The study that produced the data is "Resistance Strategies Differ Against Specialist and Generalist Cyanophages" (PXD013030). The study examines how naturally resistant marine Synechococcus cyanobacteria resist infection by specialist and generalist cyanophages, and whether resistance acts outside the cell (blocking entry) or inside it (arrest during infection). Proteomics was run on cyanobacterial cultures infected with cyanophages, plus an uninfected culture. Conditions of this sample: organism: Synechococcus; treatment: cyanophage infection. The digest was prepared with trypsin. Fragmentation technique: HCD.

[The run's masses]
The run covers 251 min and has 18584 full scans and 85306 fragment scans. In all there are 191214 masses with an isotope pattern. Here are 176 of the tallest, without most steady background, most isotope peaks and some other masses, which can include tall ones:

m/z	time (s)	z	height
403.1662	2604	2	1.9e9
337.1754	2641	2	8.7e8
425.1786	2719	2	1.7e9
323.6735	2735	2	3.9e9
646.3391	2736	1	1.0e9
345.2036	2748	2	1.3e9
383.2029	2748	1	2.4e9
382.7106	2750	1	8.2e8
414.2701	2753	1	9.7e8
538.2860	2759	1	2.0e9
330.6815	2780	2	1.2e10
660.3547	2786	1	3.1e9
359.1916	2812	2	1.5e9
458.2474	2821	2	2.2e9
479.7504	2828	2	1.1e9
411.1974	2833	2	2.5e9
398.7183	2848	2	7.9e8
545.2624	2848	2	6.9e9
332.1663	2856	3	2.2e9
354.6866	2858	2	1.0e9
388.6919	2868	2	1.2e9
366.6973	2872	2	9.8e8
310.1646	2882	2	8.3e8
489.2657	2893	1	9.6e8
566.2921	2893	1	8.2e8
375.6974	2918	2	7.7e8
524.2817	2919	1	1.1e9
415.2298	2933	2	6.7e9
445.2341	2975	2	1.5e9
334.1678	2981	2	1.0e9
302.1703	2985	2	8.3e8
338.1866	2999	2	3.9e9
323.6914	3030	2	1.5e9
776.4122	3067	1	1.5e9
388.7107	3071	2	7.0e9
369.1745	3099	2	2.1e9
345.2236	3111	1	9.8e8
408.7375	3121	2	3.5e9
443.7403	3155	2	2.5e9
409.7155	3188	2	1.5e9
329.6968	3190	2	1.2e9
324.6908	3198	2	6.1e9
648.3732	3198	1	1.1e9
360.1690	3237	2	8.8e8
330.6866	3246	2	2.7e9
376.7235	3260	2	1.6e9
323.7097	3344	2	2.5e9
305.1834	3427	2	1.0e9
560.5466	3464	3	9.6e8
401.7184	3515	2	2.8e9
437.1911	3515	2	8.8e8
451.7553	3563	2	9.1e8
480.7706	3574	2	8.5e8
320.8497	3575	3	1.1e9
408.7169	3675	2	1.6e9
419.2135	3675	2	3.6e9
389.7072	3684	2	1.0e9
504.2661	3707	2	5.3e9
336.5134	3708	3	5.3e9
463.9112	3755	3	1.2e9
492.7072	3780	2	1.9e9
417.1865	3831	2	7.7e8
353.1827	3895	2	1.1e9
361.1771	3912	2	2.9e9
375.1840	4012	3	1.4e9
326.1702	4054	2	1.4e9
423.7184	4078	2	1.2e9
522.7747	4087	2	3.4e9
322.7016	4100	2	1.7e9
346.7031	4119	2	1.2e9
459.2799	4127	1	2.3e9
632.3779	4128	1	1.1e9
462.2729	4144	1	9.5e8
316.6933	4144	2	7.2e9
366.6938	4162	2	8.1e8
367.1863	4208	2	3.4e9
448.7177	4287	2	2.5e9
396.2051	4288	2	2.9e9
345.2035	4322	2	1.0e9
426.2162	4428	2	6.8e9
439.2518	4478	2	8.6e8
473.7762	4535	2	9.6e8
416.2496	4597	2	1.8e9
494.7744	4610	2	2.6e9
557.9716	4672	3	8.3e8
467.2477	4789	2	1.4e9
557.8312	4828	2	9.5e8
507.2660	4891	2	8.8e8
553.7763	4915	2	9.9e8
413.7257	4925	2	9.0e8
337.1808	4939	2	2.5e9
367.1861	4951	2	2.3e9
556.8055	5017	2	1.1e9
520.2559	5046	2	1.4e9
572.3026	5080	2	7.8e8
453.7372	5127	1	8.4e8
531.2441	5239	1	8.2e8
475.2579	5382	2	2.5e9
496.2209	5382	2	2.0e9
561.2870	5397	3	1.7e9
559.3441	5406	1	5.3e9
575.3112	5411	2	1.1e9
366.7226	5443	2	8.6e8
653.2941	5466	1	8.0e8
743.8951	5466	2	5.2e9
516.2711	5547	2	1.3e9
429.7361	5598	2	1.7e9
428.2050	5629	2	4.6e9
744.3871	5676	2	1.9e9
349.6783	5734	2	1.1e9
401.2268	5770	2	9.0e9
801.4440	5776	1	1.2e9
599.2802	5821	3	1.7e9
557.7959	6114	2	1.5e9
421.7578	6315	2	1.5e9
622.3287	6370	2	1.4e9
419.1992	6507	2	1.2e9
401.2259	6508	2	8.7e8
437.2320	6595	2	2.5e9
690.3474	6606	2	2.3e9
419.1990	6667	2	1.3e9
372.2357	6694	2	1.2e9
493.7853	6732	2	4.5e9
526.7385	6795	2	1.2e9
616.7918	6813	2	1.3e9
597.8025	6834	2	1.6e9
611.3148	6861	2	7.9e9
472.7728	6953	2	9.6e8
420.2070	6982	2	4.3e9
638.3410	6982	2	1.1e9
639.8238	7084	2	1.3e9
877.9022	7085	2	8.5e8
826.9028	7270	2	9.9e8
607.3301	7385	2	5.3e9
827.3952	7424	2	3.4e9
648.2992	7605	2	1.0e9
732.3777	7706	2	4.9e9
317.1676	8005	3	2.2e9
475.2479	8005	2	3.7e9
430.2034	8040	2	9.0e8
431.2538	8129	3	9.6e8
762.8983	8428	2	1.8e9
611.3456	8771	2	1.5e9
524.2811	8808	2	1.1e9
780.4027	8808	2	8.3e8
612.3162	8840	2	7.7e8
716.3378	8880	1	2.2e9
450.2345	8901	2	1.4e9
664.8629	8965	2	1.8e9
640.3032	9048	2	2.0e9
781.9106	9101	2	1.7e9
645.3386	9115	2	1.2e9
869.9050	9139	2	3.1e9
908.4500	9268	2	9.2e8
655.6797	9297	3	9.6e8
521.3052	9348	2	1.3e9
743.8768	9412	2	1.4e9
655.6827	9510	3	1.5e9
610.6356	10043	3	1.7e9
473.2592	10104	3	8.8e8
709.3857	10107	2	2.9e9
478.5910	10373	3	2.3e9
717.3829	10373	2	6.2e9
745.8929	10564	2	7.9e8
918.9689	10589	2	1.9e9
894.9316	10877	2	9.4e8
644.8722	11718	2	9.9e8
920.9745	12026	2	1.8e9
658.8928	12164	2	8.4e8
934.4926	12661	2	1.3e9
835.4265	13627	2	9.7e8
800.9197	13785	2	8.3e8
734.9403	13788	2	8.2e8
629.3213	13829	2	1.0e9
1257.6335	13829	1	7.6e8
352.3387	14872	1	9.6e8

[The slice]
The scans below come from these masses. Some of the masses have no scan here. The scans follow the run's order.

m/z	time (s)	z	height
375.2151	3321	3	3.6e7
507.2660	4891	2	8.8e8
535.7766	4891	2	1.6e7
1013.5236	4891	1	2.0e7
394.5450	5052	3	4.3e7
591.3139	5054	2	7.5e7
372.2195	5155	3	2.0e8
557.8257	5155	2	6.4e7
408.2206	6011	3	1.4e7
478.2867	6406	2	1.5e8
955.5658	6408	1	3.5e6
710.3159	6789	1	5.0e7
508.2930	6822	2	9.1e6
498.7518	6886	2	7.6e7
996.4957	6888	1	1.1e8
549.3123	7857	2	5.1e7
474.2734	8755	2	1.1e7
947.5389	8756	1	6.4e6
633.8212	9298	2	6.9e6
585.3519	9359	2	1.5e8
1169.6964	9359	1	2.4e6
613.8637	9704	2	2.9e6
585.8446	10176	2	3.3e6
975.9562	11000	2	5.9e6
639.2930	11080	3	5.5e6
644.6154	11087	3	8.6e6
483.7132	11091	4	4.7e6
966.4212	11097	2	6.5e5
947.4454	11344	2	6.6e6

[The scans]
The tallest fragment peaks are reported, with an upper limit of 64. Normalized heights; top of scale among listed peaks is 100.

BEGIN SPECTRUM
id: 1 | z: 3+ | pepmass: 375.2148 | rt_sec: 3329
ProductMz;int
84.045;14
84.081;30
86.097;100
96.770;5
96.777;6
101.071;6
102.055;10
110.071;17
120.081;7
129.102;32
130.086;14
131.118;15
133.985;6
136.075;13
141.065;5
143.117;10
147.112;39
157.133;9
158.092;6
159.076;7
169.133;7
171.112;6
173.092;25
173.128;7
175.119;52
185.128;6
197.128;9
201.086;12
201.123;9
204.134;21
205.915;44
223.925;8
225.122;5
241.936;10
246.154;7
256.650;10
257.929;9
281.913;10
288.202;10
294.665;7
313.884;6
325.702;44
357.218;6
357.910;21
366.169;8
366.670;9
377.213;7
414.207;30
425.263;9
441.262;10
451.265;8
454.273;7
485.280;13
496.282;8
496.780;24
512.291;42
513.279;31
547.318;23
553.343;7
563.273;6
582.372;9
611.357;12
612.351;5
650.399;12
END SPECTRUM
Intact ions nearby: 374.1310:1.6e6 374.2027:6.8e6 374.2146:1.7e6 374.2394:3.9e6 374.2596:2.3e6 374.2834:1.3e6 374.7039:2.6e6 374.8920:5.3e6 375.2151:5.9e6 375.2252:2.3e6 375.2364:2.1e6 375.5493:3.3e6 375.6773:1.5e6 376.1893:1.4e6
Peak identities: y1+ +R at 175.119, y2+ +L at 288.202, y3+ +H at 425.263, y4+ +S at 512.291, y4++ at 256.650, y5+ +V at 611.357, b3+ +REQ at 414.207, b4+ +V at 513.279, b5+ +V at 612.351, y1-NH3+ at 158.092, a4+ at 485.280, immonium E-H2O at 84.045, immonium L/I at 86.097, immonium Q at 101.071, immonium E at 102.055, immonium H at 110.071
Peptide candidates:
#1 REQVVSHLR - 0.99

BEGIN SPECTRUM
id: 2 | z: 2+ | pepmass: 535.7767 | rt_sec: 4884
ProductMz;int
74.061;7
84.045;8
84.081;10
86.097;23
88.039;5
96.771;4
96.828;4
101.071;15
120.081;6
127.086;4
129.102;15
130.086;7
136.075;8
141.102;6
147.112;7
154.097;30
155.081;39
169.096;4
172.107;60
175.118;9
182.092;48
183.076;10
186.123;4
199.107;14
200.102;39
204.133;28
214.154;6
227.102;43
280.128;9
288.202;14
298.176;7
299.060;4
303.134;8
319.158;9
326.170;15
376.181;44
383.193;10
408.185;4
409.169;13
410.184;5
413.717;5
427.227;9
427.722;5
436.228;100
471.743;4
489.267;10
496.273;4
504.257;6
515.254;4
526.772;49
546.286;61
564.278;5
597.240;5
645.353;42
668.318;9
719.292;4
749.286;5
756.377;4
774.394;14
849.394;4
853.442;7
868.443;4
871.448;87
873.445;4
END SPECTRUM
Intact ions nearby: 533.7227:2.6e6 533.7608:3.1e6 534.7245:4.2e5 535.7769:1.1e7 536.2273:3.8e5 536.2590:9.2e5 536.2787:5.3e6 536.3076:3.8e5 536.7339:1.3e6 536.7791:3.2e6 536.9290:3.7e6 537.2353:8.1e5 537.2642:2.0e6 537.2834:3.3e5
Peak identities: y1+ +K at 147.112, y2+ +D[Carbamidomethyl] at 319.158, y3+ +G at 376.181, y4+ +I at 489.267, y5+ +G at 546.286, y6+ +V at 645.353, y7+ +E at 774.394, y8+ +P at 871.448, y8++ at 436.228, y9++ +A at 471.743, b2+ +QA at 200.102, y1-H2O+ at 129.102, y1-NH3+ at 130.086, y8-H2O+ at 853.442, y8-H2O++ at 427.227, b2-H2O+ at 182.092, b2-NH3+ at 183.076, b3-NH3+ at 280.128, b4-H2O+ at 408.185, b4-NH3+ at 409.169, b6-H2O+ at 564.278, a1+ at 101.071, a2+ at 172.107, precursor-H2O++ at 526.772, internal AP-CO at 141.102, internal AP at 169.096, internal PE-CO at 199.107, internal PE at 227.102, internal PEV at 326.170, internal PEVG at 383.193, internal PEVGI at 496.273, immonium E-H2O at 84.045, immonium K-NH3 at 84.081, immonium L/I at 86.097
Peptide candidates:
#1 QAPEVGIGD[Carbamidomethyl]K - 0.70
#2 QAPEVGIGDK[Carbamidomethyl] - 0.05
#3 anything else - 0.25
The peaks do not settle the modification site.

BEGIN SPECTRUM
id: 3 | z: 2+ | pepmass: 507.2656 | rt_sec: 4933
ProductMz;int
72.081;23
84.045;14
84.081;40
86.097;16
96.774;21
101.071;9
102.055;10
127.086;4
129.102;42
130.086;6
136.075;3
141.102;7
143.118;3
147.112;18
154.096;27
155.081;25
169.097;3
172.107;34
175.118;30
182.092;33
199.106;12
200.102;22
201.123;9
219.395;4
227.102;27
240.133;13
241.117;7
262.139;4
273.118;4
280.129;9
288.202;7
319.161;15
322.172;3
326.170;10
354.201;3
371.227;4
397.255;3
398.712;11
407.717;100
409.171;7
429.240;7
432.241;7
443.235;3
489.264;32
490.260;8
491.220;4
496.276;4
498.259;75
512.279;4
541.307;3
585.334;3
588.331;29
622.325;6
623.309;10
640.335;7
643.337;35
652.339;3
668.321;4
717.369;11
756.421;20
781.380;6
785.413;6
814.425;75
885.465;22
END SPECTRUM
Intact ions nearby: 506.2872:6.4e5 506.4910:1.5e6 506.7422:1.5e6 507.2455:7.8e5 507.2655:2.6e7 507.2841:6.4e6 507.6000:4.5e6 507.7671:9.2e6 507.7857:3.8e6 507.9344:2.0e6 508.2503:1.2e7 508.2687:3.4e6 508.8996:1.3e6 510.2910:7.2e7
Peak identities: y1+ +K at 147.112, y2+ +D at 262.139, y3+ +G at 319.161, y4+ +I at 432.241, y5+ +G at 489.264, y6+ +V at 588.331, y7+ +E at 717.369, y8+ +P at 814.425, y8++ at 407.717, y9+ +A at 885.465, y9++ at 443.235, b2+ +QA at 200.102, y1-H2O+ at 129.102, y1-NH3+ at 130.086, y8-H2O++ at 398.712, b2-H2O+ at 182.092, b3-NH3+ at 280.129, b4-NH3+ at 409.171, a1+ at 101.071, a2+ at 172.107, precursor-H2O++ at 498.259, internal AP-CO at 141.102, internal AP at 169.097, internal PE-CO at 199.106, internal PE at 227.102, internal PEV at 326.170, internal PEVGI at 496.276, immonium V at 72.081, immonium E-H2O at 84.045, immonium K-NH3 at 84.081, immonium L/I at 86.097, immonium E at 102.055
Peptide candidates:
#1 QAPEVGIGDK - 0.99

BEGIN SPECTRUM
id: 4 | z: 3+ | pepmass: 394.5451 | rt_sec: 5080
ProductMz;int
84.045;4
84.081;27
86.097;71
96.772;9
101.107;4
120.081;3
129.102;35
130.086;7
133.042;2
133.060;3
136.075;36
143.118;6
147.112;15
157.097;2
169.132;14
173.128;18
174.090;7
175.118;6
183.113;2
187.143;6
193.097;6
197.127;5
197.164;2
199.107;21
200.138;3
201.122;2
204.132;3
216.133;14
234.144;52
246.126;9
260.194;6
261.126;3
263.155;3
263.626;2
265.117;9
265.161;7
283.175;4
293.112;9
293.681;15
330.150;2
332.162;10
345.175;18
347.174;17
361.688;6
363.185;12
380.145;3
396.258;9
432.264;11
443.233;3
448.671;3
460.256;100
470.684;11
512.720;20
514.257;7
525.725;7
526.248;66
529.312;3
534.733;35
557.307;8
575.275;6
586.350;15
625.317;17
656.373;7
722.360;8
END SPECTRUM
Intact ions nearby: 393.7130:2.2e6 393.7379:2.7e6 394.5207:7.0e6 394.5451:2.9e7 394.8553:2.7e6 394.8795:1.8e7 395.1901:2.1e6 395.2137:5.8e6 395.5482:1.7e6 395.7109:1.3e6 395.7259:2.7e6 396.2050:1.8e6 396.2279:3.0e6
Peak identities: y1+ +K at 147.112, y2+ +S at 234.144, y3+ +E at 363.185, y4+ +Y at 526.248, y4++ at 263.626, y5+ +V at 625.317, y6++ +P at 361.688, b2+ +KA at 200.138, b3+ +M[Oxidation] at 347.174, b3++ at 174.090, b4+ +L at 460.256, b5+ +P at 557.307, b6+ +V at 656.373, y1-H2O+ at 129.102, y1-NH3+ at 130.086, y2-H2O+ at 216.133, y3-H2O+ at 345.175, b2-NH3+ at 183.113, b3-CH4SO+ at 283.175, b3-NH3+ at 330.150, b4-CH4SO+ at 396.258, b4-NH3+ at 443.233, a1+ at 101.107, a4+ at 432.264, a5+ at 529.312, internal PV-CO at 169.132, internal PV at 197.127, internal M[Oxidation]L at 261.126, internal YE-CO at 265.117, internal YE at 293.112, internal AM[Oxidation]L at 332.162, internal YES at 380.145, immonium E-H2O at 84.045, immonium K-NH3 at 84.081, immonium L/I at 86.097, immonium Y at 136.075
Peptide candidates:
#1 KAM[Oxidation]LPVYESK - 0.99

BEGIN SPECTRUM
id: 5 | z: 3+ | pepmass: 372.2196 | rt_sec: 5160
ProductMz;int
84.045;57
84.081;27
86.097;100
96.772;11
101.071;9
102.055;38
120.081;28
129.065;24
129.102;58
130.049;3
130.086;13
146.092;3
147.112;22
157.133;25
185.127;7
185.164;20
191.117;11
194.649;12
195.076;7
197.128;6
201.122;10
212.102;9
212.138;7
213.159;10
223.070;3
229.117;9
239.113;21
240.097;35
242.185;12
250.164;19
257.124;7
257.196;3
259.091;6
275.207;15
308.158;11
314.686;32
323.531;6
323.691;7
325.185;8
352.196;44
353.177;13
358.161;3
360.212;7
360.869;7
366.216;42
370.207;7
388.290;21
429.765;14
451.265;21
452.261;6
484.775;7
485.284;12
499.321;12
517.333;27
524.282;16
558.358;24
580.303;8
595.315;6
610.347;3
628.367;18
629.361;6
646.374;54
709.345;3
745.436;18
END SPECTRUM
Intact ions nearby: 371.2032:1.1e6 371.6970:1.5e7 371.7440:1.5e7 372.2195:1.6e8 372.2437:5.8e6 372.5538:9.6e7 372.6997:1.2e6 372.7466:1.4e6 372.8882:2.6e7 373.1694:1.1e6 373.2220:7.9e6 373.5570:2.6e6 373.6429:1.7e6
Peak identities: y1+ +K at 147.112, y2+ +K at 275.207, y3+ +L at 388.290, y3++ at 194.649, y4+ +E at 517.333, y5+ +E at 646.374, y5++ at 323.691, y6+ +V at 745.436, y7++ +I at 429.765, b2+ +QQ at 257.124, b3+ +I at 370.207, b8++ at 484.775, y1-H2O+ at 129.102, y1-NH3+ at 130.086, y2-H2O+ at 257.196, y4-H2O+ at 499.321, y4-H2O++ at 250.164, y5-H2O+ at 628.367, y5-H2O++ at 314.686, y8-NH3++ at 485.284, b2-H2O+ at 239.113, b2-NH3+ at 240.097, b3-H2O+ at 352.196, b3-NH3+ at 353.177, b4-H2O+ at 451.265, b5-H2O+ at 580.303, b6-H2O+ at 709.345, a1+ at 101.071, precursor-H2O+++ at 366.216, internal IV-CO at 185.164, internal VE-CO at 201.122, internal IV at 213.159, internal VE at 229.117, internal LK at 242.185, internal EE at 259.091, internal VEE at 358.161, immonium E-H2O at 84.045, immonium K-NH3 at 84.081, immonium L/I at 86.097, immonium E at 102.055
Peptide candidates:
#1 QQIVEELKK - 0.99

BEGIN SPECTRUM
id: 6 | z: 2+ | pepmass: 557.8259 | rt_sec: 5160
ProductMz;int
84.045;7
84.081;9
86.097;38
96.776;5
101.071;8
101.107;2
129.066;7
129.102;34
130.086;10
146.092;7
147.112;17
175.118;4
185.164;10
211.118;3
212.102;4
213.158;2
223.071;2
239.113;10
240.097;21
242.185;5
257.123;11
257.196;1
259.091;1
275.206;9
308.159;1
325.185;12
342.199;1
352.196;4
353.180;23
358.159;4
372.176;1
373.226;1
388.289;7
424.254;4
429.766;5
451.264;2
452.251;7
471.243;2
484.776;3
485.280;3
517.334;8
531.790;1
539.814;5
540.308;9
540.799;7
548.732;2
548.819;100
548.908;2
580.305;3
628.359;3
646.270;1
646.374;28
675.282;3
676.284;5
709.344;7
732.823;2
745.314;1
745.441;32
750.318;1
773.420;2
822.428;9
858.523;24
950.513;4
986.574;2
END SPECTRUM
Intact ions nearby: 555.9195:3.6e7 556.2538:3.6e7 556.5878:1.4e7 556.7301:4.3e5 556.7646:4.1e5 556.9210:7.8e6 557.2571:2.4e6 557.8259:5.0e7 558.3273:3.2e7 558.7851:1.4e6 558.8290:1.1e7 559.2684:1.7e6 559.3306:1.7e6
Same neutral mass as scan 5, in a different charge state and at about the same time. Recurring here: that scan's b8++, y1+, y2+, y3+, y4+, y5+, y6+ and y7++.
Peak identities: y1+ +K at 147.112, y2+ +K at 275.206, y3+ +L at 388.289, y4+ +E at 517.334, y5+ +E at 646.374, y6+ +V at 745.441, y6++ at 373.226, y7+ +I at 858.523, y7++ at 429.766, y8+ +Q at 986.574, b2+ +QQ at 257.123, b8++ at 484.776, y1-H2O+ at 129.102, y1-NH3+ at 130.086, y2-H2O+ at 257.196, y5-H2O+ at 628.359, y8-NH3++ at 485.280, b2-H2O+ at 239.113, b2-NH3+ at 240.097, b3-H2O+ at 352.196, b3-NH3+ at 353.180, b4-H2O+ at 451.264, b4-NH3+ at 452.251, b5-H2O+ at 580.305, b6-H2O+ at 709.344, b7-H2O+ at 822.428, a1+ at 101.071, precursor-H2O++ at 548.819, internal IV-CO at 185.164, internal IV at 213.158, internal LK at 242.185, internal EE at 259.091, internal IVE at 342.199, internal VEE at 358.159, internal EEL at 372.176, internal IVEE at 471.243, immonium E-H2O at 84.045, immonium K-NH3 at 84.081, immonium L/I at 86.097, immonium K at 101.107
Peptide candidates:
#1 QQIVEELKK - 0.99

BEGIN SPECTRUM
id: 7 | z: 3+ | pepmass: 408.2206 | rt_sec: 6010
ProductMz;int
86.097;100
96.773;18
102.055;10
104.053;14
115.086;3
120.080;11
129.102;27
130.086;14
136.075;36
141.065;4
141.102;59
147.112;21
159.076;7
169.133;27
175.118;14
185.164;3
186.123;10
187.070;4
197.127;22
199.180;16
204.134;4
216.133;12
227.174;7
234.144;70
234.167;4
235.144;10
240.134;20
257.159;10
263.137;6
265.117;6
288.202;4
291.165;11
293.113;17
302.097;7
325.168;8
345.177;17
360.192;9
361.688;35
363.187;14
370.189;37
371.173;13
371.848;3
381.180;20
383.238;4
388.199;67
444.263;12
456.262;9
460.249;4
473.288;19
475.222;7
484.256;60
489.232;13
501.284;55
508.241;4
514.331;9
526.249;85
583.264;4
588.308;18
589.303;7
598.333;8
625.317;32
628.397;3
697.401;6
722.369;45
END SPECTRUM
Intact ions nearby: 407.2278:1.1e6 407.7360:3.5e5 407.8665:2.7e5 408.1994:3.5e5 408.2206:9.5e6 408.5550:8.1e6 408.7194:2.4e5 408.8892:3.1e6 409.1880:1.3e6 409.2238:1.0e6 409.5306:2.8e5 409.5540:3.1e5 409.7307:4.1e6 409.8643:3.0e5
Against scan 4, this peptide measures about 41.03 Da heavier. Recurring here: that scan's y1+, y2+, y3+, y4+, y5+ and y6++. Shifted by that mass: scan 4's b3+ to 388.199, b4+ to 501.284, b5+ to 598.333, b6+ to 697.401.
Peak identities: y1+ +K at 147.112, y2+ +S at 234.144, y3+ +E at 363.187, y4+ +Y at 526.249, y5+ +V at 625.317, y6+ +P at 722.369, y6++ at 361.688, b1+ +[Carbamidomethyl]-K at 186.123, b2+ +A at 257.159, b3+ +M at 388.199, b4+ +L at 501.284, b5+ +P at 598.333, b6+ +V at 697.401, y1-H2O+ at 129.102, y1-NH3+ at 130.086, y2-H2O+ at 216.133, y3-H2O+ at 345.177, y4-H2O+ at 508.241, b2-NH3+ at 240.134, b2-H2O++ at 120.080, b3-H2O+ at 370.189, b3-NH3+ at 371.173, b4-NH3+ at 484.256, a4+ at 473.288, internal PV-CO at 169.133, internal PV at 197.127, internal VY-CO at 235.144, internal VY at 263.137, internal YE-CO at 265.117, internal YE at 293.113, internal PVY at 360.192, internal PVYE at 489.232, immonium L/I at 86.097, immonium E at 102.055, immonium M at 104.053, immonium Y at 136.075
Peptide candidates:
#1 [Carbamidomethyl]-KAMLPVYESK - 0.80
#2 K[Carbamidomethyl]AMLPVYESK - 0.10
The peaks do not settle the modification site.

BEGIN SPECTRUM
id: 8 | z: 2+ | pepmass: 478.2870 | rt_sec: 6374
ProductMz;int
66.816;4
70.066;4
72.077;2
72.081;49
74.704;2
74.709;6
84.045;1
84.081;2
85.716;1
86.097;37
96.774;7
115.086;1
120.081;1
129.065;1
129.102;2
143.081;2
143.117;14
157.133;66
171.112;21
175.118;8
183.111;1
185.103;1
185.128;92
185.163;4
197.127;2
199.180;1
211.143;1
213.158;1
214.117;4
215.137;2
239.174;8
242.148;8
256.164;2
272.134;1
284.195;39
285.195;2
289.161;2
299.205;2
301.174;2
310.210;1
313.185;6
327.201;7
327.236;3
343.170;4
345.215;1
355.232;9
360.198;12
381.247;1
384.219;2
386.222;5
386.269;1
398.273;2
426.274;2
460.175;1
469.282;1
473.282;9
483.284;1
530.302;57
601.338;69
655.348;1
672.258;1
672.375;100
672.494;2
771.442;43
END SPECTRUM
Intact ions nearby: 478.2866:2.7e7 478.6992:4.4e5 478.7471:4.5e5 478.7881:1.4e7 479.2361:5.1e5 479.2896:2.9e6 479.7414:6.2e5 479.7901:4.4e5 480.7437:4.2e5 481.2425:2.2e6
Peak identities: y1+ +R at 175.118, y2+ +N at 289.161, y3+ +A at 360.198, y4+ +L at 473.282, y5+ +G at 530.302, y6+ +A at 601.338, y6++ at 301.174, y7+ +A at 672.375, y8+ +V at 771.442, y8++ at 386.222, b2+ +AL at 185.128, b3+ +V at 284.195, b4+ +A at 355.232, y2-NH3+ at 272.134, y3-NH3+ at 343.170, y7-NH3+ at 655.348, a2+ at 157.133, a4+ at 327.236, precursor-H2O++ at 469.282, internal AA-CO at 115.086, internal AG at 129.065, internal AA at 143.081, internal VA-CO at 143.117, internal VA at 171.112, internal LV-CO at 185.163, internal LV at 213.158, internal VAA at 242.148, internal AAGL at 313.185, immonium V at 72.081, immonium L/I at 86.097
Peptide candidates:
#1 ALVAAGLANR - 0.99

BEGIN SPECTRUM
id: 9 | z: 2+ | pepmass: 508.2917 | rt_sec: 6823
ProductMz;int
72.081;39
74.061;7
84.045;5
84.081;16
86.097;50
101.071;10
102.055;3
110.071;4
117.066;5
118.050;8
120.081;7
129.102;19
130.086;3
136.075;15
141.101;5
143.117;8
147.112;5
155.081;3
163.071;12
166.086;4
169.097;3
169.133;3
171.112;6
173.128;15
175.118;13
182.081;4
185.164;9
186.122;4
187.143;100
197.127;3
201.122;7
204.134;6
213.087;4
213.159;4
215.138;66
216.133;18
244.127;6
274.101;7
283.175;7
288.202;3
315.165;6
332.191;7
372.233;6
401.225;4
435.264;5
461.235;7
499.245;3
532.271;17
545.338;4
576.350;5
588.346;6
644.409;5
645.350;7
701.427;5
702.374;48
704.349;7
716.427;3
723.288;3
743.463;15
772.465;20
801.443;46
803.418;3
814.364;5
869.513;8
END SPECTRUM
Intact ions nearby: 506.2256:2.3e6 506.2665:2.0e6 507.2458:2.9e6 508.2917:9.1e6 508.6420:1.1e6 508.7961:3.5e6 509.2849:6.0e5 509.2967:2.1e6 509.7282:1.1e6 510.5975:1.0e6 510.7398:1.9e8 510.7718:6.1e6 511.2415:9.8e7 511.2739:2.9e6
Peak identities: y1+ +K at 147.112, y2+ +G at 204.134, y3+ +Q at 332.191, y4+ +E at 461.235, y5+ +A at 532.271, y6+ +L at 645.350, y7+ +G at 702.374, y8+ +V at 801.443, y8++ at 401.225, b2+ +TL at 215.138, y1-H2O+ at 129.102, y1-NH3+ at 130.086, y2-H2O+ at 186.122, y3-NH3+ at 315.165, b2-H2O+ at 197.127, a1+ at 74.061, a2+ at 187.143, internal GL-CO at 143.117, internal GL at 171.112, internal LV-CO at 185.164, internal LV at 213.159, immonium V at 72.081, immonium E-H2O at 84.045, immonium K-NH3 at 84.081, immonium L/I at 86.097, immonium Q at 101.071, immonium E at 102.055
Peptide candidates:
#1 TLVGLAEQGK - 0.99

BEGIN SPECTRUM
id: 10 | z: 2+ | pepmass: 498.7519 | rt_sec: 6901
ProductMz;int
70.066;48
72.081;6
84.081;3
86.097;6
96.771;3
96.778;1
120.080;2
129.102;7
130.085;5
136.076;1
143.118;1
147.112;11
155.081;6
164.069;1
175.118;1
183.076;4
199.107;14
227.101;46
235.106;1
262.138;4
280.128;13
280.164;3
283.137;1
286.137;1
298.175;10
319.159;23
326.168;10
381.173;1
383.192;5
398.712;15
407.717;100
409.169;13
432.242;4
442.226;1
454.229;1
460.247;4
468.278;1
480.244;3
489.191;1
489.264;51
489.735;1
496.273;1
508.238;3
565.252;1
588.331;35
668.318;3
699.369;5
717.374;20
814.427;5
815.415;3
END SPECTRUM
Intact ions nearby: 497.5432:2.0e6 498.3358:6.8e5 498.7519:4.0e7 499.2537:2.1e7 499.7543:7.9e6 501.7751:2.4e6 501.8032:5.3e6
Against scan 3, the neutral mass is about 17.03 Da lighter. Shared peaks include scan 3's y2+, y3+, y4+, y5+, y6+, y7+, y8+ and y8++. Shifted by that mass: scan 3's b2+ to 183.076.
Peak identities: y1+ +K at 147.112, y2+ +D at 262.138, y3+ +G at 319.159, y4+ +I at 432.242, y5+ +G at 489.264, y6+ +V at 588.331, y7+ +E at 717.374, y8+ +P at 814.427, y8++ at 407.717, b2+ +[Gln->pyro-Glu]-QA at 183.076, b3+ +P at 280.128, b4+ +E at 409.169, b5+ +V at 508.238, y1-H2O+ at 129.102, y1-NH3+ at 130.085, y7-H2O+ at 699.369, y8-H2O++ at 398.712, a2+ at 155.081, a4+ at 381.173, a5+ at 480.244, internal PE-CO at 199.107, internal PE at 227.101, internal EVG at 286.137, internal PEV at 326.168, internal PEVG at 383.192, internal PEVGI at 496.273, immonium P at 70.066, immonium V at 72.081, immonium K-NH3 at 84.081, immonium L/I at 86.097
Peptide candidates:
#1 [Gln->pyro-Glu]-QAPEVGIGDK - 0.99

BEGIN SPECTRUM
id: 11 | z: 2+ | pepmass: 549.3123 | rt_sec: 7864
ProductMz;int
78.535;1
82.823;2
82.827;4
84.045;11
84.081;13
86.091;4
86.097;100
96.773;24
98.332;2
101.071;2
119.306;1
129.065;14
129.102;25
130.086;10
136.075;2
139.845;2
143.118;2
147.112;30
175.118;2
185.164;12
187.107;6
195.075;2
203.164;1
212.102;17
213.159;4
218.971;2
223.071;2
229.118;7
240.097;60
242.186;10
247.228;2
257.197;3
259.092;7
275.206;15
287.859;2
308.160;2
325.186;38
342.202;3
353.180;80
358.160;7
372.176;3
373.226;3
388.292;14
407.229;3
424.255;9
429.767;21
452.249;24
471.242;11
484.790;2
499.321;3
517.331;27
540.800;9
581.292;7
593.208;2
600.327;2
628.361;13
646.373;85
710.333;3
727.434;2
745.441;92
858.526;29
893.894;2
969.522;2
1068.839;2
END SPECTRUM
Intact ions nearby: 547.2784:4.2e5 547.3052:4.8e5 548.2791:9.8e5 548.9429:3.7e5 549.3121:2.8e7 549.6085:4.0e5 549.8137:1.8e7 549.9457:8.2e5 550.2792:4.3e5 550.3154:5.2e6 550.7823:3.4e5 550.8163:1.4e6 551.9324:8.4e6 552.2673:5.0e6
Against scan 5, this peptide measures about 17.03 Da lighter. Shared peaks include scan 5's y1+, y2+, y3+, y4+, y5+, y6+ and y7++. Moved by the same mass: scan 5's b2+ to 240.097, b3+ to 353.180.
Peak identities: y1+ +K at 147.112, y2+ +K at 275.206, y3+ +L at 388.292, y4+ +E at 517.331, y5+ +E at 646.373, y6+ +V at 745.441, y6++ at 373.226, y7+ +I at 858.526, y7++ at 429.767, b2+ +[Gln->pyro-Glu]-QQ at 240.097, b3+ +I at 353.180, b4+ +V at 452.249, b5+ +E at 581.292, b6+ +E at 710.333, y1-H2O+ at 129.102, y1-NH3+ at 130.086, y2-H2O+ at 257.197, y4-H2O+ at 499.321, y5-H2O+ at 628.361, y6-H2O+ at 727.434, y8-H2O++ at 484.790, b2-NH3+ at 223.071, a1+ at 84.045, a2+ at 212.102, a3+ at 325.186, a4+ at 424.255, precursor-NH3++ at 540.800, internal IV-CO at 185.164, internal IV at 213.159, internal VE at 229.118, internal LK at 242.186, internal EE at 259.092, internal IVE at 342.202, internal VEE at 358.160, internal EEL at 372.176, internal IVEE at 471.242, immonium K-NH3 at 84.081, immonium L/I at 86.097, immonium Q at 101.071
Peptide candidates:
#1 [Gln->pyro-Glu]-QQIVEELKK - 0.99

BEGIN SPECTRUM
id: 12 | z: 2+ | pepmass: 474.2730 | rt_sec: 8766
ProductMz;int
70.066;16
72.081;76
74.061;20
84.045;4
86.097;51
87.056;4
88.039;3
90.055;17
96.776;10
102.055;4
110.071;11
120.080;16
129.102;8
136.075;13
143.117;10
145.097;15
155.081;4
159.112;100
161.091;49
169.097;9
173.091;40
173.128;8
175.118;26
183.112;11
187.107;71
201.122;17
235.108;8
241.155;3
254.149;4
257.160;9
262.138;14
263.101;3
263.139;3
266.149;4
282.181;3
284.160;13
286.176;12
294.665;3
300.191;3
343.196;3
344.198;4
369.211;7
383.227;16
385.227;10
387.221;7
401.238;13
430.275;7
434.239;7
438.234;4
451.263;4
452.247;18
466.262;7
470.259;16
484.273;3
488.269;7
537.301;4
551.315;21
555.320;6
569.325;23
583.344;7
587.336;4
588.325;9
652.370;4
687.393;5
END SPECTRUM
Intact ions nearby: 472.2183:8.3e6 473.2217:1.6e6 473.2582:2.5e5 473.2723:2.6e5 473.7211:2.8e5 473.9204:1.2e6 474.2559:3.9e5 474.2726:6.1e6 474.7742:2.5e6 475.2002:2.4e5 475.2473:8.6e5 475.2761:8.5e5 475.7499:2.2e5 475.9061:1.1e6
Peak identities: y1+ +A at 90.055, y2+ +A at 161.091, y3+ +T at 262.138, b2+ +SV at 187.107, b3+ +V at 286.176, b4+ +T at 387.221, b5+ +T at 488.269, b6+ +V at 587.336, y4-H2O+ at 343.196, b2-H2O+ at 169.097, b4-H2O+ at 369.211, b5-H2O+ at 470.259, b6-H2O+ at 569.325, a2+ at 159.112, internal TA-CO at 145.097, internal TA-H2O at 155.081, internal TA at 173.091, internal VT-CO at 173.128, internal VT-H2O at 183.112, internal VT at 201.122, internal VVT-H2O at 282.181, internal VVT at 300.191, internal VVTT at 401.238, immonium V at 72.081, immonium T at 74.061
Peptide candidates:
#1 SVVTTVVTAA - 0.99

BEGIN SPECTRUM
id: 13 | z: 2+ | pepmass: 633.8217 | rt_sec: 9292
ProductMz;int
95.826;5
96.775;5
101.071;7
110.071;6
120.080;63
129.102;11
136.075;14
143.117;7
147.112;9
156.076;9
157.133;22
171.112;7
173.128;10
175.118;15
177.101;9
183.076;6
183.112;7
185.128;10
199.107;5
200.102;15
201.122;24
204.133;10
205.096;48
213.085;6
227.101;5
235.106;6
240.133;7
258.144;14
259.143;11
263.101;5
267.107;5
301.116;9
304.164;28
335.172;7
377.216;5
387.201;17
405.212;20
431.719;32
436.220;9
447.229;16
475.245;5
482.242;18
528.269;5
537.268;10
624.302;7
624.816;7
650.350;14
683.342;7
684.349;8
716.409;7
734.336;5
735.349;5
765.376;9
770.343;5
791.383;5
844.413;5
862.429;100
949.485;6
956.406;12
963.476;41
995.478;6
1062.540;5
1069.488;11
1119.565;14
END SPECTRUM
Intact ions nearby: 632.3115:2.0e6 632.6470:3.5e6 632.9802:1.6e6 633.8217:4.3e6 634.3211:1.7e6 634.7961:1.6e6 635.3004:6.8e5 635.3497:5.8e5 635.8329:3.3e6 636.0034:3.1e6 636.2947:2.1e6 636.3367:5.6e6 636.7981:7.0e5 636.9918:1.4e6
Peak identities: y1+ +K at 147.112, y2+ +G at 204.133, y3+ +M at 335.172, y4+ +T at 436.220, y5+ +T at 537.268, y6+ +L at 650.350, y7+ +D at 765.376, y8+ +P at 862.429, y8++ at 431.719, y9+ +T at 963.476, y9++ at 482.242, y10+ +V at 1062.540, y11+ +G at 1119.565, b2+ +FG at 205.096, b3+ +V at 304.164, b4+ +T at 405.212, y1-H2O+ at 129.102, y8-H2O+ at 844.413, b4-H2O+ at 387.201, a2+ at 177.101, a4+ at 377.216, precursor-H2O++ at 624.816, internal TP-CO at 171.112, internal VT-CO at 173.128, internal VT-H2O at 183.112, internal TP at 199.107, internal VT at 201.122, internal PD at 213.085, internal GVT-H2O at 240.133, internal GVT at 258.144, immonium F at 120.080
Peptide candidates:
#1 FGVTPDLTTMGK - 0.99

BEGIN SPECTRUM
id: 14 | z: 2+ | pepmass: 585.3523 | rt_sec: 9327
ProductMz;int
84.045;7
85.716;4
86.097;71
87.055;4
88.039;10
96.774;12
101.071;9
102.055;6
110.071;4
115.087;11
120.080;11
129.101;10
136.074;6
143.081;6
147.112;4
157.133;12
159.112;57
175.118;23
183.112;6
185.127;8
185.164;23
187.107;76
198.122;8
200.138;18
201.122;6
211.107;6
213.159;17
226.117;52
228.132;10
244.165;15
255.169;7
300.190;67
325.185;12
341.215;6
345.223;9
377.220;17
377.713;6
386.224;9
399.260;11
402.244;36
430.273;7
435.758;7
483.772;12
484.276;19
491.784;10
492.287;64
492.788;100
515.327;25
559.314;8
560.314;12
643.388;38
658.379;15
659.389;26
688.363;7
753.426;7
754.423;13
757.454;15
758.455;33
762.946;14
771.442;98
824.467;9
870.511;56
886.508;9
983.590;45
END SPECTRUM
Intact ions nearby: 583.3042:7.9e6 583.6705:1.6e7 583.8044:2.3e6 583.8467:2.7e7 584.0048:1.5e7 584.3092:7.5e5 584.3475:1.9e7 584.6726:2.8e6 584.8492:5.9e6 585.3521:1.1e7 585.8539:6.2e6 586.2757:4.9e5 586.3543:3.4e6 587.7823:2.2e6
Peak identities: y1+ +R at 175.118, y3+ +GL at 345.223, y4+ +G at 402.244, y5+ +L at 515.327, y6+ +Q at 643.388, y7+ +Q at 771.442, y7++ at 386.224, y8+ +V at 870.511, y8++ at 435.758, y9+ +L at 983.590, b2+ +SV at 187.107, b3+ +L at 300.190, b4+ +V at 399.260, y7-NH3+ at 754.423, y7-NH3++ at 377.713, a2+ at 159.112, internal VL-CO at 185.164, internal VQ-CO at 200.138, internal VL at 213.159, internal VQ at 228.132, internal LVQ at 341.215, immonium Q-NH3 at 84.045, immonium L/I at 86.097, immonium Q at 101.071
Peptide candidates:
#1 SVLVQQLGGLR - 0.99

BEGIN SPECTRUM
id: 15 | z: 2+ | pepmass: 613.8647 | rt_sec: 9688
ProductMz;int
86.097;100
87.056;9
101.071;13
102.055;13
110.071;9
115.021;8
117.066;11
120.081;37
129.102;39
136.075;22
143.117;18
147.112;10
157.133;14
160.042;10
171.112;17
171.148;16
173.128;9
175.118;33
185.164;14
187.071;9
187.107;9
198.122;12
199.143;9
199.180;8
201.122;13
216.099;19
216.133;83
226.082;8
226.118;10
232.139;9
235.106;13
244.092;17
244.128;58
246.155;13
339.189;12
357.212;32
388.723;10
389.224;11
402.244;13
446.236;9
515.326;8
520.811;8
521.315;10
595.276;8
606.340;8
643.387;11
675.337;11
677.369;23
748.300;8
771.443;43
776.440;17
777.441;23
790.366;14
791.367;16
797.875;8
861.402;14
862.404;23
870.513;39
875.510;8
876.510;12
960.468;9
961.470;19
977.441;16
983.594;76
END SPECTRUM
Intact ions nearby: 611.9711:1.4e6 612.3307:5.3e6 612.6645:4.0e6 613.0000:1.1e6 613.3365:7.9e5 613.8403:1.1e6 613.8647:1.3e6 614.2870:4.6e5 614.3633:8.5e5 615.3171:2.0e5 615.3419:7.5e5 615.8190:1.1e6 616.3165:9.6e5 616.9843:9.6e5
Relative to scan 14, this peptide measures about 57.02 Da heavier. Shared peaks include scan 14's y1+, y4+, y5+, y6+, y7+, y8+ and y9+. Moved by the same mass: that scan's b2+ to 244.128, b3+ to 357.212.
Peak identities: y1+ +R at 175.118, y4+ +GGL at 402.244, y5+ +L at 515.326, y6+ +Q at 643.387, y7+ +Q at 771.443, y8+ +V at 870.513, y9+ +L at 983.594, b2+ +[Carbamidomethyl]-SV at 244.128, b3+ +L at 357.212, b2-H2O+ at 226.118, a1+ at 117.066, a2+ at 216.133, internal LG-CO at 143.117, internal LG at 171.112, immonium L/I at 86.097, immonium Q at 101.071
Peptide candidates:
#1 [Carbamidomethyl]-SVLVQQLGGLR - 0.60
#2 anything else - 0.40

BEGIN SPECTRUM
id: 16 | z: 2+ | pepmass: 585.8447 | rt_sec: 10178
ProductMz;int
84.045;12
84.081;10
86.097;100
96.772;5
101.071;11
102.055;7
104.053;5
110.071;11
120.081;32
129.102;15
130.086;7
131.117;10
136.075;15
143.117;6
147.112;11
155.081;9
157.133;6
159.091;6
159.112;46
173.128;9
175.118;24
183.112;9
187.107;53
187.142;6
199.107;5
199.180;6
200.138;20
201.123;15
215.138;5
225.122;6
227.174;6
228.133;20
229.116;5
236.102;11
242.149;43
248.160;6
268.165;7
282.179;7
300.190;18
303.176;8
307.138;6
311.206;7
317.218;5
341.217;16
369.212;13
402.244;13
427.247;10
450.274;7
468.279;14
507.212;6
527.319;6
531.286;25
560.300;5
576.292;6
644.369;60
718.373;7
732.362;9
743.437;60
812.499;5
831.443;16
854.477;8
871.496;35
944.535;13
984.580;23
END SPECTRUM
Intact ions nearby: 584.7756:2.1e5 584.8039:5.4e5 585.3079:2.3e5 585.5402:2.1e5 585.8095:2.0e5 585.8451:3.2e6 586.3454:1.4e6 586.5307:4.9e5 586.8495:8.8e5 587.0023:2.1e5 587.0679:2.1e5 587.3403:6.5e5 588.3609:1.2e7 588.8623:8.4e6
Against scan 14, the neutral mass is about 0.98 Da heavier. Shared peaks include that scan's b2+, b3+, y1+ and y4+. Shifted by that mass: that scan's y6+ to 644.369, y8+ to 871.496, y9+ to 984.580.
Peak identities: y1+ +R at 175.118, y4+ +GGL at 402.244, y6+ +Q[Deamidated]L at 644.369, y8+ +VQ at 871.496, y9+ +L at 984.580, b2+ +SV at 187.107, b3+ +L at 300.190, b5+ +VQ at 527.319, y8-NH3+ at 854.477, b3-H2O+ at 282.179, a2+ at 159.112, internal LGG at 228.133, internal LVQ at 341.217, immonium Q-NH3 at 84.045, immonium L/I at 86.097, immonium Q at 101.071
Peptide candidates:
#1 SVLVQQ[Deamidated]LGGLR - 0.55
#2 SVLQVQ[Deamidated]LGGLR - 0.40
The order of two neighbouring residues is in doubt.

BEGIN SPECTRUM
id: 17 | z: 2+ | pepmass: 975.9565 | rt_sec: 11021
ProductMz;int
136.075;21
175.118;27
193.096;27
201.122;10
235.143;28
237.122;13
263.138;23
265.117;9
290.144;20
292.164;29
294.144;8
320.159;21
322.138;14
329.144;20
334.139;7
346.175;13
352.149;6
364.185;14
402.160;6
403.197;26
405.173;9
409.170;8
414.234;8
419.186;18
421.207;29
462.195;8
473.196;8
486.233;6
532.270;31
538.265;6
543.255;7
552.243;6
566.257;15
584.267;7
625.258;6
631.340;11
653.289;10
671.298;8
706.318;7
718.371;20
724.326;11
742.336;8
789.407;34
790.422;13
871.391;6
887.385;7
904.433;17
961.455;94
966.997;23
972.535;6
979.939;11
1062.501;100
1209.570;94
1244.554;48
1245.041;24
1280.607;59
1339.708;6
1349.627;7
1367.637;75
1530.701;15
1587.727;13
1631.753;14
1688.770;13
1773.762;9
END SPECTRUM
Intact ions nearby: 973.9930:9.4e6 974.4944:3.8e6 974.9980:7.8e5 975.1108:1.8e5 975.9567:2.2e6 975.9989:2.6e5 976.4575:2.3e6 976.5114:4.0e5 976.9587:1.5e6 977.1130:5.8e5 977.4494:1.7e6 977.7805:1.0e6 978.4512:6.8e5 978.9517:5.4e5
Peak identities: y1+ +R at 175.118, y2+ +D at 290.144, y3+ +E at 419.186, y4+ +L at 532.270, y5+ +V at 631.340, y6+ +S at 718.371, y7+ +A at 789.407, y8+ +D at 904.433, y9+ +G at 961.455, y10+ +T at 1062.501, y11+ +F at 1209.570, y12+ +A at 1280.607, y13+ +S at 1367.637, y14+ +Y at 1530.701, y15+ +T at 1631.753, b2+ +[Carbamidomethyl]-YV at 320.159, b3+ +T at 421.207, b4+ +Y at 584.267, b5+ +S at 671.298, b6+ +A at 742.336, y3-NH3+ at 402.160, y13-H2O+ at 1349.627, b3-H2O+ at 403.197, b4-H2O+ at 566.257, b5-H2O+ at 653.289, b6-H2O+ at 724.326, b7-H2O+ at 871.391, a1+ at 193.096, a2+ at 292.164, internal VT at 201.122, internal TY-CO at 237.122, internal TY at 265.117, internal YSA at 322.138, internal TYS-H2O at 334.139, internal VTY-H2O at 346.175, internal TYS at 352.149, internal VTY at 364.185, immonium Y at 136.075
Peptide candidates:
#1 [Carbamidomethyl]-YVTYSAFTGDASVLEDR - 0.60
#2 anything else - 0.40

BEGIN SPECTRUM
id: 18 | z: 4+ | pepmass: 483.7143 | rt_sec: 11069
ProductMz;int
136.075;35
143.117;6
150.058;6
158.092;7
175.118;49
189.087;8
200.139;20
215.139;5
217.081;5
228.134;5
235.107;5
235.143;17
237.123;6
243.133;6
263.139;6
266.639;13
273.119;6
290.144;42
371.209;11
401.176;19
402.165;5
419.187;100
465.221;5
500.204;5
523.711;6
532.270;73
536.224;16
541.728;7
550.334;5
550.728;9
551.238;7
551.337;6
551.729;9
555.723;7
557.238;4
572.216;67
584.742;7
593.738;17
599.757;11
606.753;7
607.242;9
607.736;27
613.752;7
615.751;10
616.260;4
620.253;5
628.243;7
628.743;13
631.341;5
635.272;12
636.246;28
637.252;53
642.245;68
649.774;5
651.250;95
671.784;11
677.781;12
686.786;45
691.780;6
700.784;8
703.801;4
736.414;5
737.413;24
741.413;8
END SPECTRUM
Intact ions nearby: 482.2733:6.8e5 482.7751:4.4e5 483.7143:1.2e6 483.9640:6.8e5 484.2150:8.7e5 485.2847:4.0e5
Peak identities: y1+ +R at 175.118, y2+ +D at 290.144, y3+ +E at 419.187, y4+ +L at 532.270, y4++ at 266.639, y5+ +V at 631.341, y9++ at 500.204, y10++ +T at 550.728, b2+ +YV at 263.139, y1-NH3+ at 158.092, y2-NH3+ at 273.119, y3-H2O+ at 401.176, y3-NH3+ at 402.165, y10-H2O++ at 541.728, y11-NH3++ at 615.751, a2+ at 235.143, immonium Y at 136.075
Peptide candidates:
#1 YVTYSAFTGDASVLEDR with a potassium ion in place of a proton (+37.956 Da) (unlocalised) - 0.90

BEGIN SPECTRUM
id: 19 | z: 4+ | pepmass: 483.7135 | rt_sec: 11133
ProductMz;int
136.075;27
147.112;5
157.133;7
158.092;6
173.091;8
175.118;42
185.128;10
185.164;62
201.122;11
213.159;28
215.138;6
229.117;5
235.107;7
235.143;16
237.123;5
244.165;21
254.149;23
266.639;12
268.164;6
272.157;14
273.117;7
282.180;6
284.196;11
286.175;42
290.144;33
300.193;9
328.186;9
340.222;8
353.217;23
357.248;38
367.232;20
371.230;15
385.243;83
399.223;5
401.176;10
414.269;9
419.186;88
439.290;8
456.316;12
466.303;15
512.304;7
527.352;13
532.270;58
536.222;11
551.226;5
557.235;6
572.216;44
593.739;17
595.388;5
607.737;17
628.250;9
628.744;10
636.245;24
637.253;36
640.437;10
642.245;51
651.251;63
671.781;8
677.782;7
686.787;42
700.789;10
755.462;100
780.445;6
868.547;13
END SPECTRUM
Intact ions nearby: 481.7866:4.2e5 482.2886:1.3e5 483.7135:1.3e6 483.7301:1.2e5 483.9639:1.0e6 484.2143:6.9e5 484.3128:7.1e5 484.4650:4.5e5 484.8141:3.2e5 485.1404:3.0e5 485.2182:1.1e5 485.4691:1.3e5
Peak identities: y1+ +R at 175.118, y2+ +D at 290.144, y3+ +E at 419.186, y4+ +L at 532.270, y4++ at 266.639, y1-NH3+ at 158.092, y2-NH3+ at 273.117, y3-H2O+ at 401.176, a2+ at 235.143, internal ASVL at 371.230, immonium Y at 136.075
Peptide candidates:
#1 YVTYSAFTGDASVLEDR plus a calcium ion in place of two protons (+37.947 Da), site not determined - 0.40
#2 anything else - 0.60

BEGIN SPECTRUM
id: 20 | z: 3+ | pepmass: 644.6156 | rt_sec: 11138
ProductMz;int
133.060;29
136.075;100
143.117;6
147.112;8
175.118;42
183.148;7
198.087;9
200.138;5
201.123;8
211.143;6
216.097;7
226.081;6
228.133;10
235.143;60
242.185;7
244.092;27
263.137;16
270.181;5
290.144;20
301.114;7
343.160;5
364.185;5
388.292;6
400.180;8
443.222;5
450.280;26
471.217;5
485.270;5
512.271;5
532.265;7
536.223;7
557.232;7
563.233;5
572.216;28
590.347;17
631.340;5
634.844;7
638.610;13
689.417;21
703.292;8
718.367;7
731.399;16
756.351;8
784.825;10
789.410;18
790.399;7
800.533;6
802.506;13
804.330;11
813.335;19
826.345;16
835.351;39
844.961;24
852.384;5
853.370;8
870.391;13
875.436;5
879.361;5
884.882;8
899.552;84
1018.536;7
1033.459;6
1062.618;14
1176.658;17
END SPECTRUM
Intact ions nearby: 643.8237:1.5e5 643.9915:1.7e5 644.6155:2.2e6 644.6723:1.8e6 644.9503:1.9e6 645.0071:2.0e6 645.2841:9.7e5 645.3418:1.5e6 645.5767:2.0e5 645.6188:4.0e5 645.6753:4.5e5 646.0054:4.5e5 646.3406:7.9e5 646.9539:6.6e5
The same neutral mass as scan 18, at another charge. A modification may sit on another residue here, which would move the fragments between the two sites. Recurring here: scan 18's b2+, y1+, y2+, y4+ and y5+.
Peak identities: y1+ +R at 175.118, y2+ +D at 290.144, y4+ +LE at 532.265, y5+ +V at 631.340, y6+ +S at 718.367, y7+ +A at 789.410, y13++ at 703.292, y14++ +Y at 784.825, y15++ +T at 835.351, y15+++ at 557.232, y16++ +V at 884.882, b2+ +YV at 263.137, b3+ +T at 364.185, y15-H2O++ at 826.345, a2+ at 235.143, precursor-H2O+++ at 638.610, immonium Y at 136.075
Peptide candidates:
#1 YVTYSAFTGDASVLEDR plus a calcium ion in place of two protons (+37.947 Da), site not determined - 0.90

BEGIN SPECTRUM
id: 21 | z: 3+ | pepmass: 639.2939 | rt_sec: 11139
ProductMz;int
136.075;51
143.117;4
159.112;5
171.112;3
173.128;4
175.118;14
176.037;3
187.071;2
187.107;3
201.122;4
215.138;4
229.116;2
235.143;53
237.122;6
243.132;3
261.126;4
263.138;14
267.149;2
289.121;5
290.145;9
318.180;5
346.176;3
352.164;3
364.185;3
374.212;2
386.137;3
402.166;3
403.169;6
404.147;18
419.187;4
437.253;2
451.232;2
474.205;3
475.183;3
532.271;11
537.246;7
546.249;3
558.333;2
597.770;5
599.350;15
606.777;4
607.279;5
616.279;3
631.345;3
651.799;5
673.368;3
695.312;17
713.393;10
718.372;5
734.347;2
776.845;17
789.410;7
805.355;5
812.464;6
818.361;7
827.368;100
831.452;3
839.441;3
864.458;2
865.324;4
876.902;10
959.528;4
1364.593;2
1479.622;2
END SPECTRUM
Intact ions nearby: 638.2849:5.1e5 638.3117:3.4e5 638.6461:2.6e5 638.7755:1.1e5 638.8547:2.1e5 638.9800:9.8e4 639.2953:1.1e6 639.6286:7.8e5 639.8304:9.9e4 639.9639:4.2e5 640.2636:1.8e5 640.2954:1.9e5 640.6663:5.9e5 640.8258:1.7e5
Against scan 20, the neutral mass is about 15.97 Da lighter. The peaks in common include scan 20's b2+, b3+, y1+, y2+, y4+, y5+, y6+ and y7+. Shifted by that mass, divided by the ion's charge: that scan's y13++ to 695.312, y14++ to 776.845, y15++ to 827.368, y16++ to 876.902.
Peak identities: y1+ +R at 175.118, y2+ +D at 290.145, y3+ +E at 419.187, y4+ +L at 532.271, y5+ +V at 631.345, y6+ +S at 718.372, y7+ +A at 789.410, y11++ at 616.279, y12++ +A at 651.799, y13++ +S at 695.312, y14++ +Y at 776.845, y15++ +T at 827.368, y16++ +V at 876.902, b2+ +YV at 263.138, b3+ +T at 364.185, y11-H2O++ at 607.279, y15-H2O++ at 818.361, b3-H2O+ at 346.176, a2+ at 235.143, internal SV-CO at 159.112, internal VT-CO at 173.128, internal SV at 187.107, internal VT at 201.122, internal LE-CO at 215.138, internal LE at 243.132, immonium Y at 136.075
Peptide candidates:
#1 YVTYSAFTGDASVLEDR, carrying a sodium ion in place of a proton (+21.982 Da) at an undetermined site - 0.90

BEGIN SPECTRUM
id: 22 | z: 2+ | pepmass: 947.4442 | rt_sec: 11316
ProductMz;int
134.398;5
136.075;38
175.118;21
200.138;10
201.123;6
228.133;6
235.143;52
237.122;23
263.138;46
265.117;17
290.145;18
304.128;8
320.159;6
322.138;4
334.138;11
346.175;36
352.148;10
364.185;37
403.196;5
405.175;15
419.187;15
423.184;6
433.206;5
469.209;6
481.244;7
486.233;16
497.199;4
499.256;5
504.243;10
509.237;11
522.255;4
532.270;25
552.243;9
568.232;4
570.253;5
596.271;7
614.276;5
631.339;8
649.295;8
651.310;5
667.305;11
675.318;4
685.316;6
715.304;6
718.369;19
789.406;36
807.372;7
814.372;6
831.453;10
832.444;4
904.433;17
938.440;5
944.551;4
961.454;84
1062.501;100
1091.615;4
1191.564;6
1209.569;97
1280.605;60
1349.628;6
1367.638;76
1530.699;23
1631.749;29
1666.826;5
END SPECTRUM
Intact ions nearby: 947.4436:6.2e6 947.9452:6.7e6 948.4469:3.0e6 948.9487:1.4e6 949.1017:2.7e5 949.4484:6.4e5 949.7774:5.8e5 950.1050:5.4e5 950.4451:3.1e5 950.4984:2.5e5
Against scan 21, this peptide measures about 21.99 Da lighter. The peaks in common include that scan's b3+, y1+, y2+, y3+, y4+, y5+, y6+ and y7+.
Peak identities: y1+ +R at 175.118, y2+ +D at 290.145, y3+ +E at 419.187, y4+ +L at 532.270, y5+ +V at 631.339, y6+ +S at 718.369, y7+ +A at 789.406, y8+ +D at 904.433, y9+ +G at 961.454, y10+ +T at 1062.501, y11+ +F at 1209.569, y12+ +A at 1280.605, y13+ +S at 1367.638, y14+ +Y at 1530.699, y15+ +T at 1631.749, b2+ +YV at 263.138, b3+ +T at 364.185, b5+ +YS at 614.276, b6+ +A at 685.316, y11-H2O+ at 1191.564, y13-H2O+ at 1349.628, y13-H2O++ at 675.318, y15-H2O++ at 807.372, b3-H2O+ at 346.175, b4-H2O+ at 509.237, b5-H2O+ at 596.271, b6-H2O+ at 667.305, b7-H2O+ at 814.372, a2+ at 235.143, precursor-H2O++ at 938.440, internal VT at 201.123, internal TY-CO at 237.122, internal TY at 265.117, internal YSA-H2O at 304.128, internal AFT at 320.159, internal YSA at 322.138, internal TYS-H2O at 334.138, internal TYS at 352.148, internal TYSA at 423.184, internal YSAF at 469.209, immonium Y at 136.075
Peptide candidates:
#1 YVTYSAFTGDASVLEDR - 0.99

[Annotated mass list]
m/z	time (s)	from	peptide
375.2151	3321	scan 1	REQVVSHLR
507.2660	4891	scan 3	QAPEVGIGDK
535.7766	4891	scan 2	QAPEVGIGD[Carbamidomethyl]K (uncertain)
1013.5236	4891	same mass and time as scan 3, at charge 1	QAPEVGIGDK
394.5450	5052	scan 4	KAM[Oxidation]LPVYESK
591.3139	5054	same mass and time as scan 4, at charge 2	KAM[Oxidation]LPVYESK
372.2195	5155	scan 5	QQIVEELKK
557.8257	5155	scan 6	QQIVEELKK
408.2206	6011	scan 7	[Carbamidomethyl]-KAMLPVYESK (site uncertain)
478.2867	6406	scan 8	ALVAAGLANR
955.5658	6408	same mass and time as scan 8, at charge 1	ALVAAGLANR
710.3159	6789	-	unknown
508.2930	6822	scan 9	TLVGLAEQGK
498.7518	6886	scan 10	[Gln->pyro-Glu]-QAPEVGIGDK
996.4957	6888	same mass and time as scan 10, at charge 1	[Gln->pyro-Glu]-QAPEVGIGDK
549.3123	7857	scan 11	[Gln->pyro-Glu]-QQIVEELKK
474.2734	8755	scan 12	SVVTTVVTAA
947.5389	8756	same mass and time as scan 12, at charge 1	SVVTTVVTAA
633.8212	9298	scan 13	FGVTPDLTTMGK
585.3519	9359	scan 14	SVLVQQLGGLR
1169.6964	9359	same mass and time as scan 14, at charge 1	SVLVQQLGGLR
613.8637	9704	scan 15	[Carbamidomethyl]-SVLVQQLGGLR (uncertain)
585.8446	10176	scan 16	SVLVQQ[Deamidated]LGGLR (uncertain)
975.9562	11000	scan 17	[Carbamidomethyl]-YVTYSAFTGDASVLEDR (uncertain)
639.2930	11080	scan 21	YVTYSAFTGDASVLEDR + a sodium ion in place of a proton (+21.982 Da) (site open)
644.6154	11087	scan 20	YVTYSAFTGDASVLEDR, carrying a calcium ion in place of two protons (+37.947 Da) at an undetermined site
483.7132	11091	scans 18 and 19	YVTYSAFTGDASVLEDR and a potassium ion in place of a proton (+37.956 Da), position not fixed by the fragments
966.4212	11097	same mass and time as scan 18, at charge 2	YVTYSAFTGDASVLEDR with a potassium ion in place of a proton (+37.956 Da); the site is not settled
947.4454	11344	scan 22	YVTYSAFTGDASVLEDR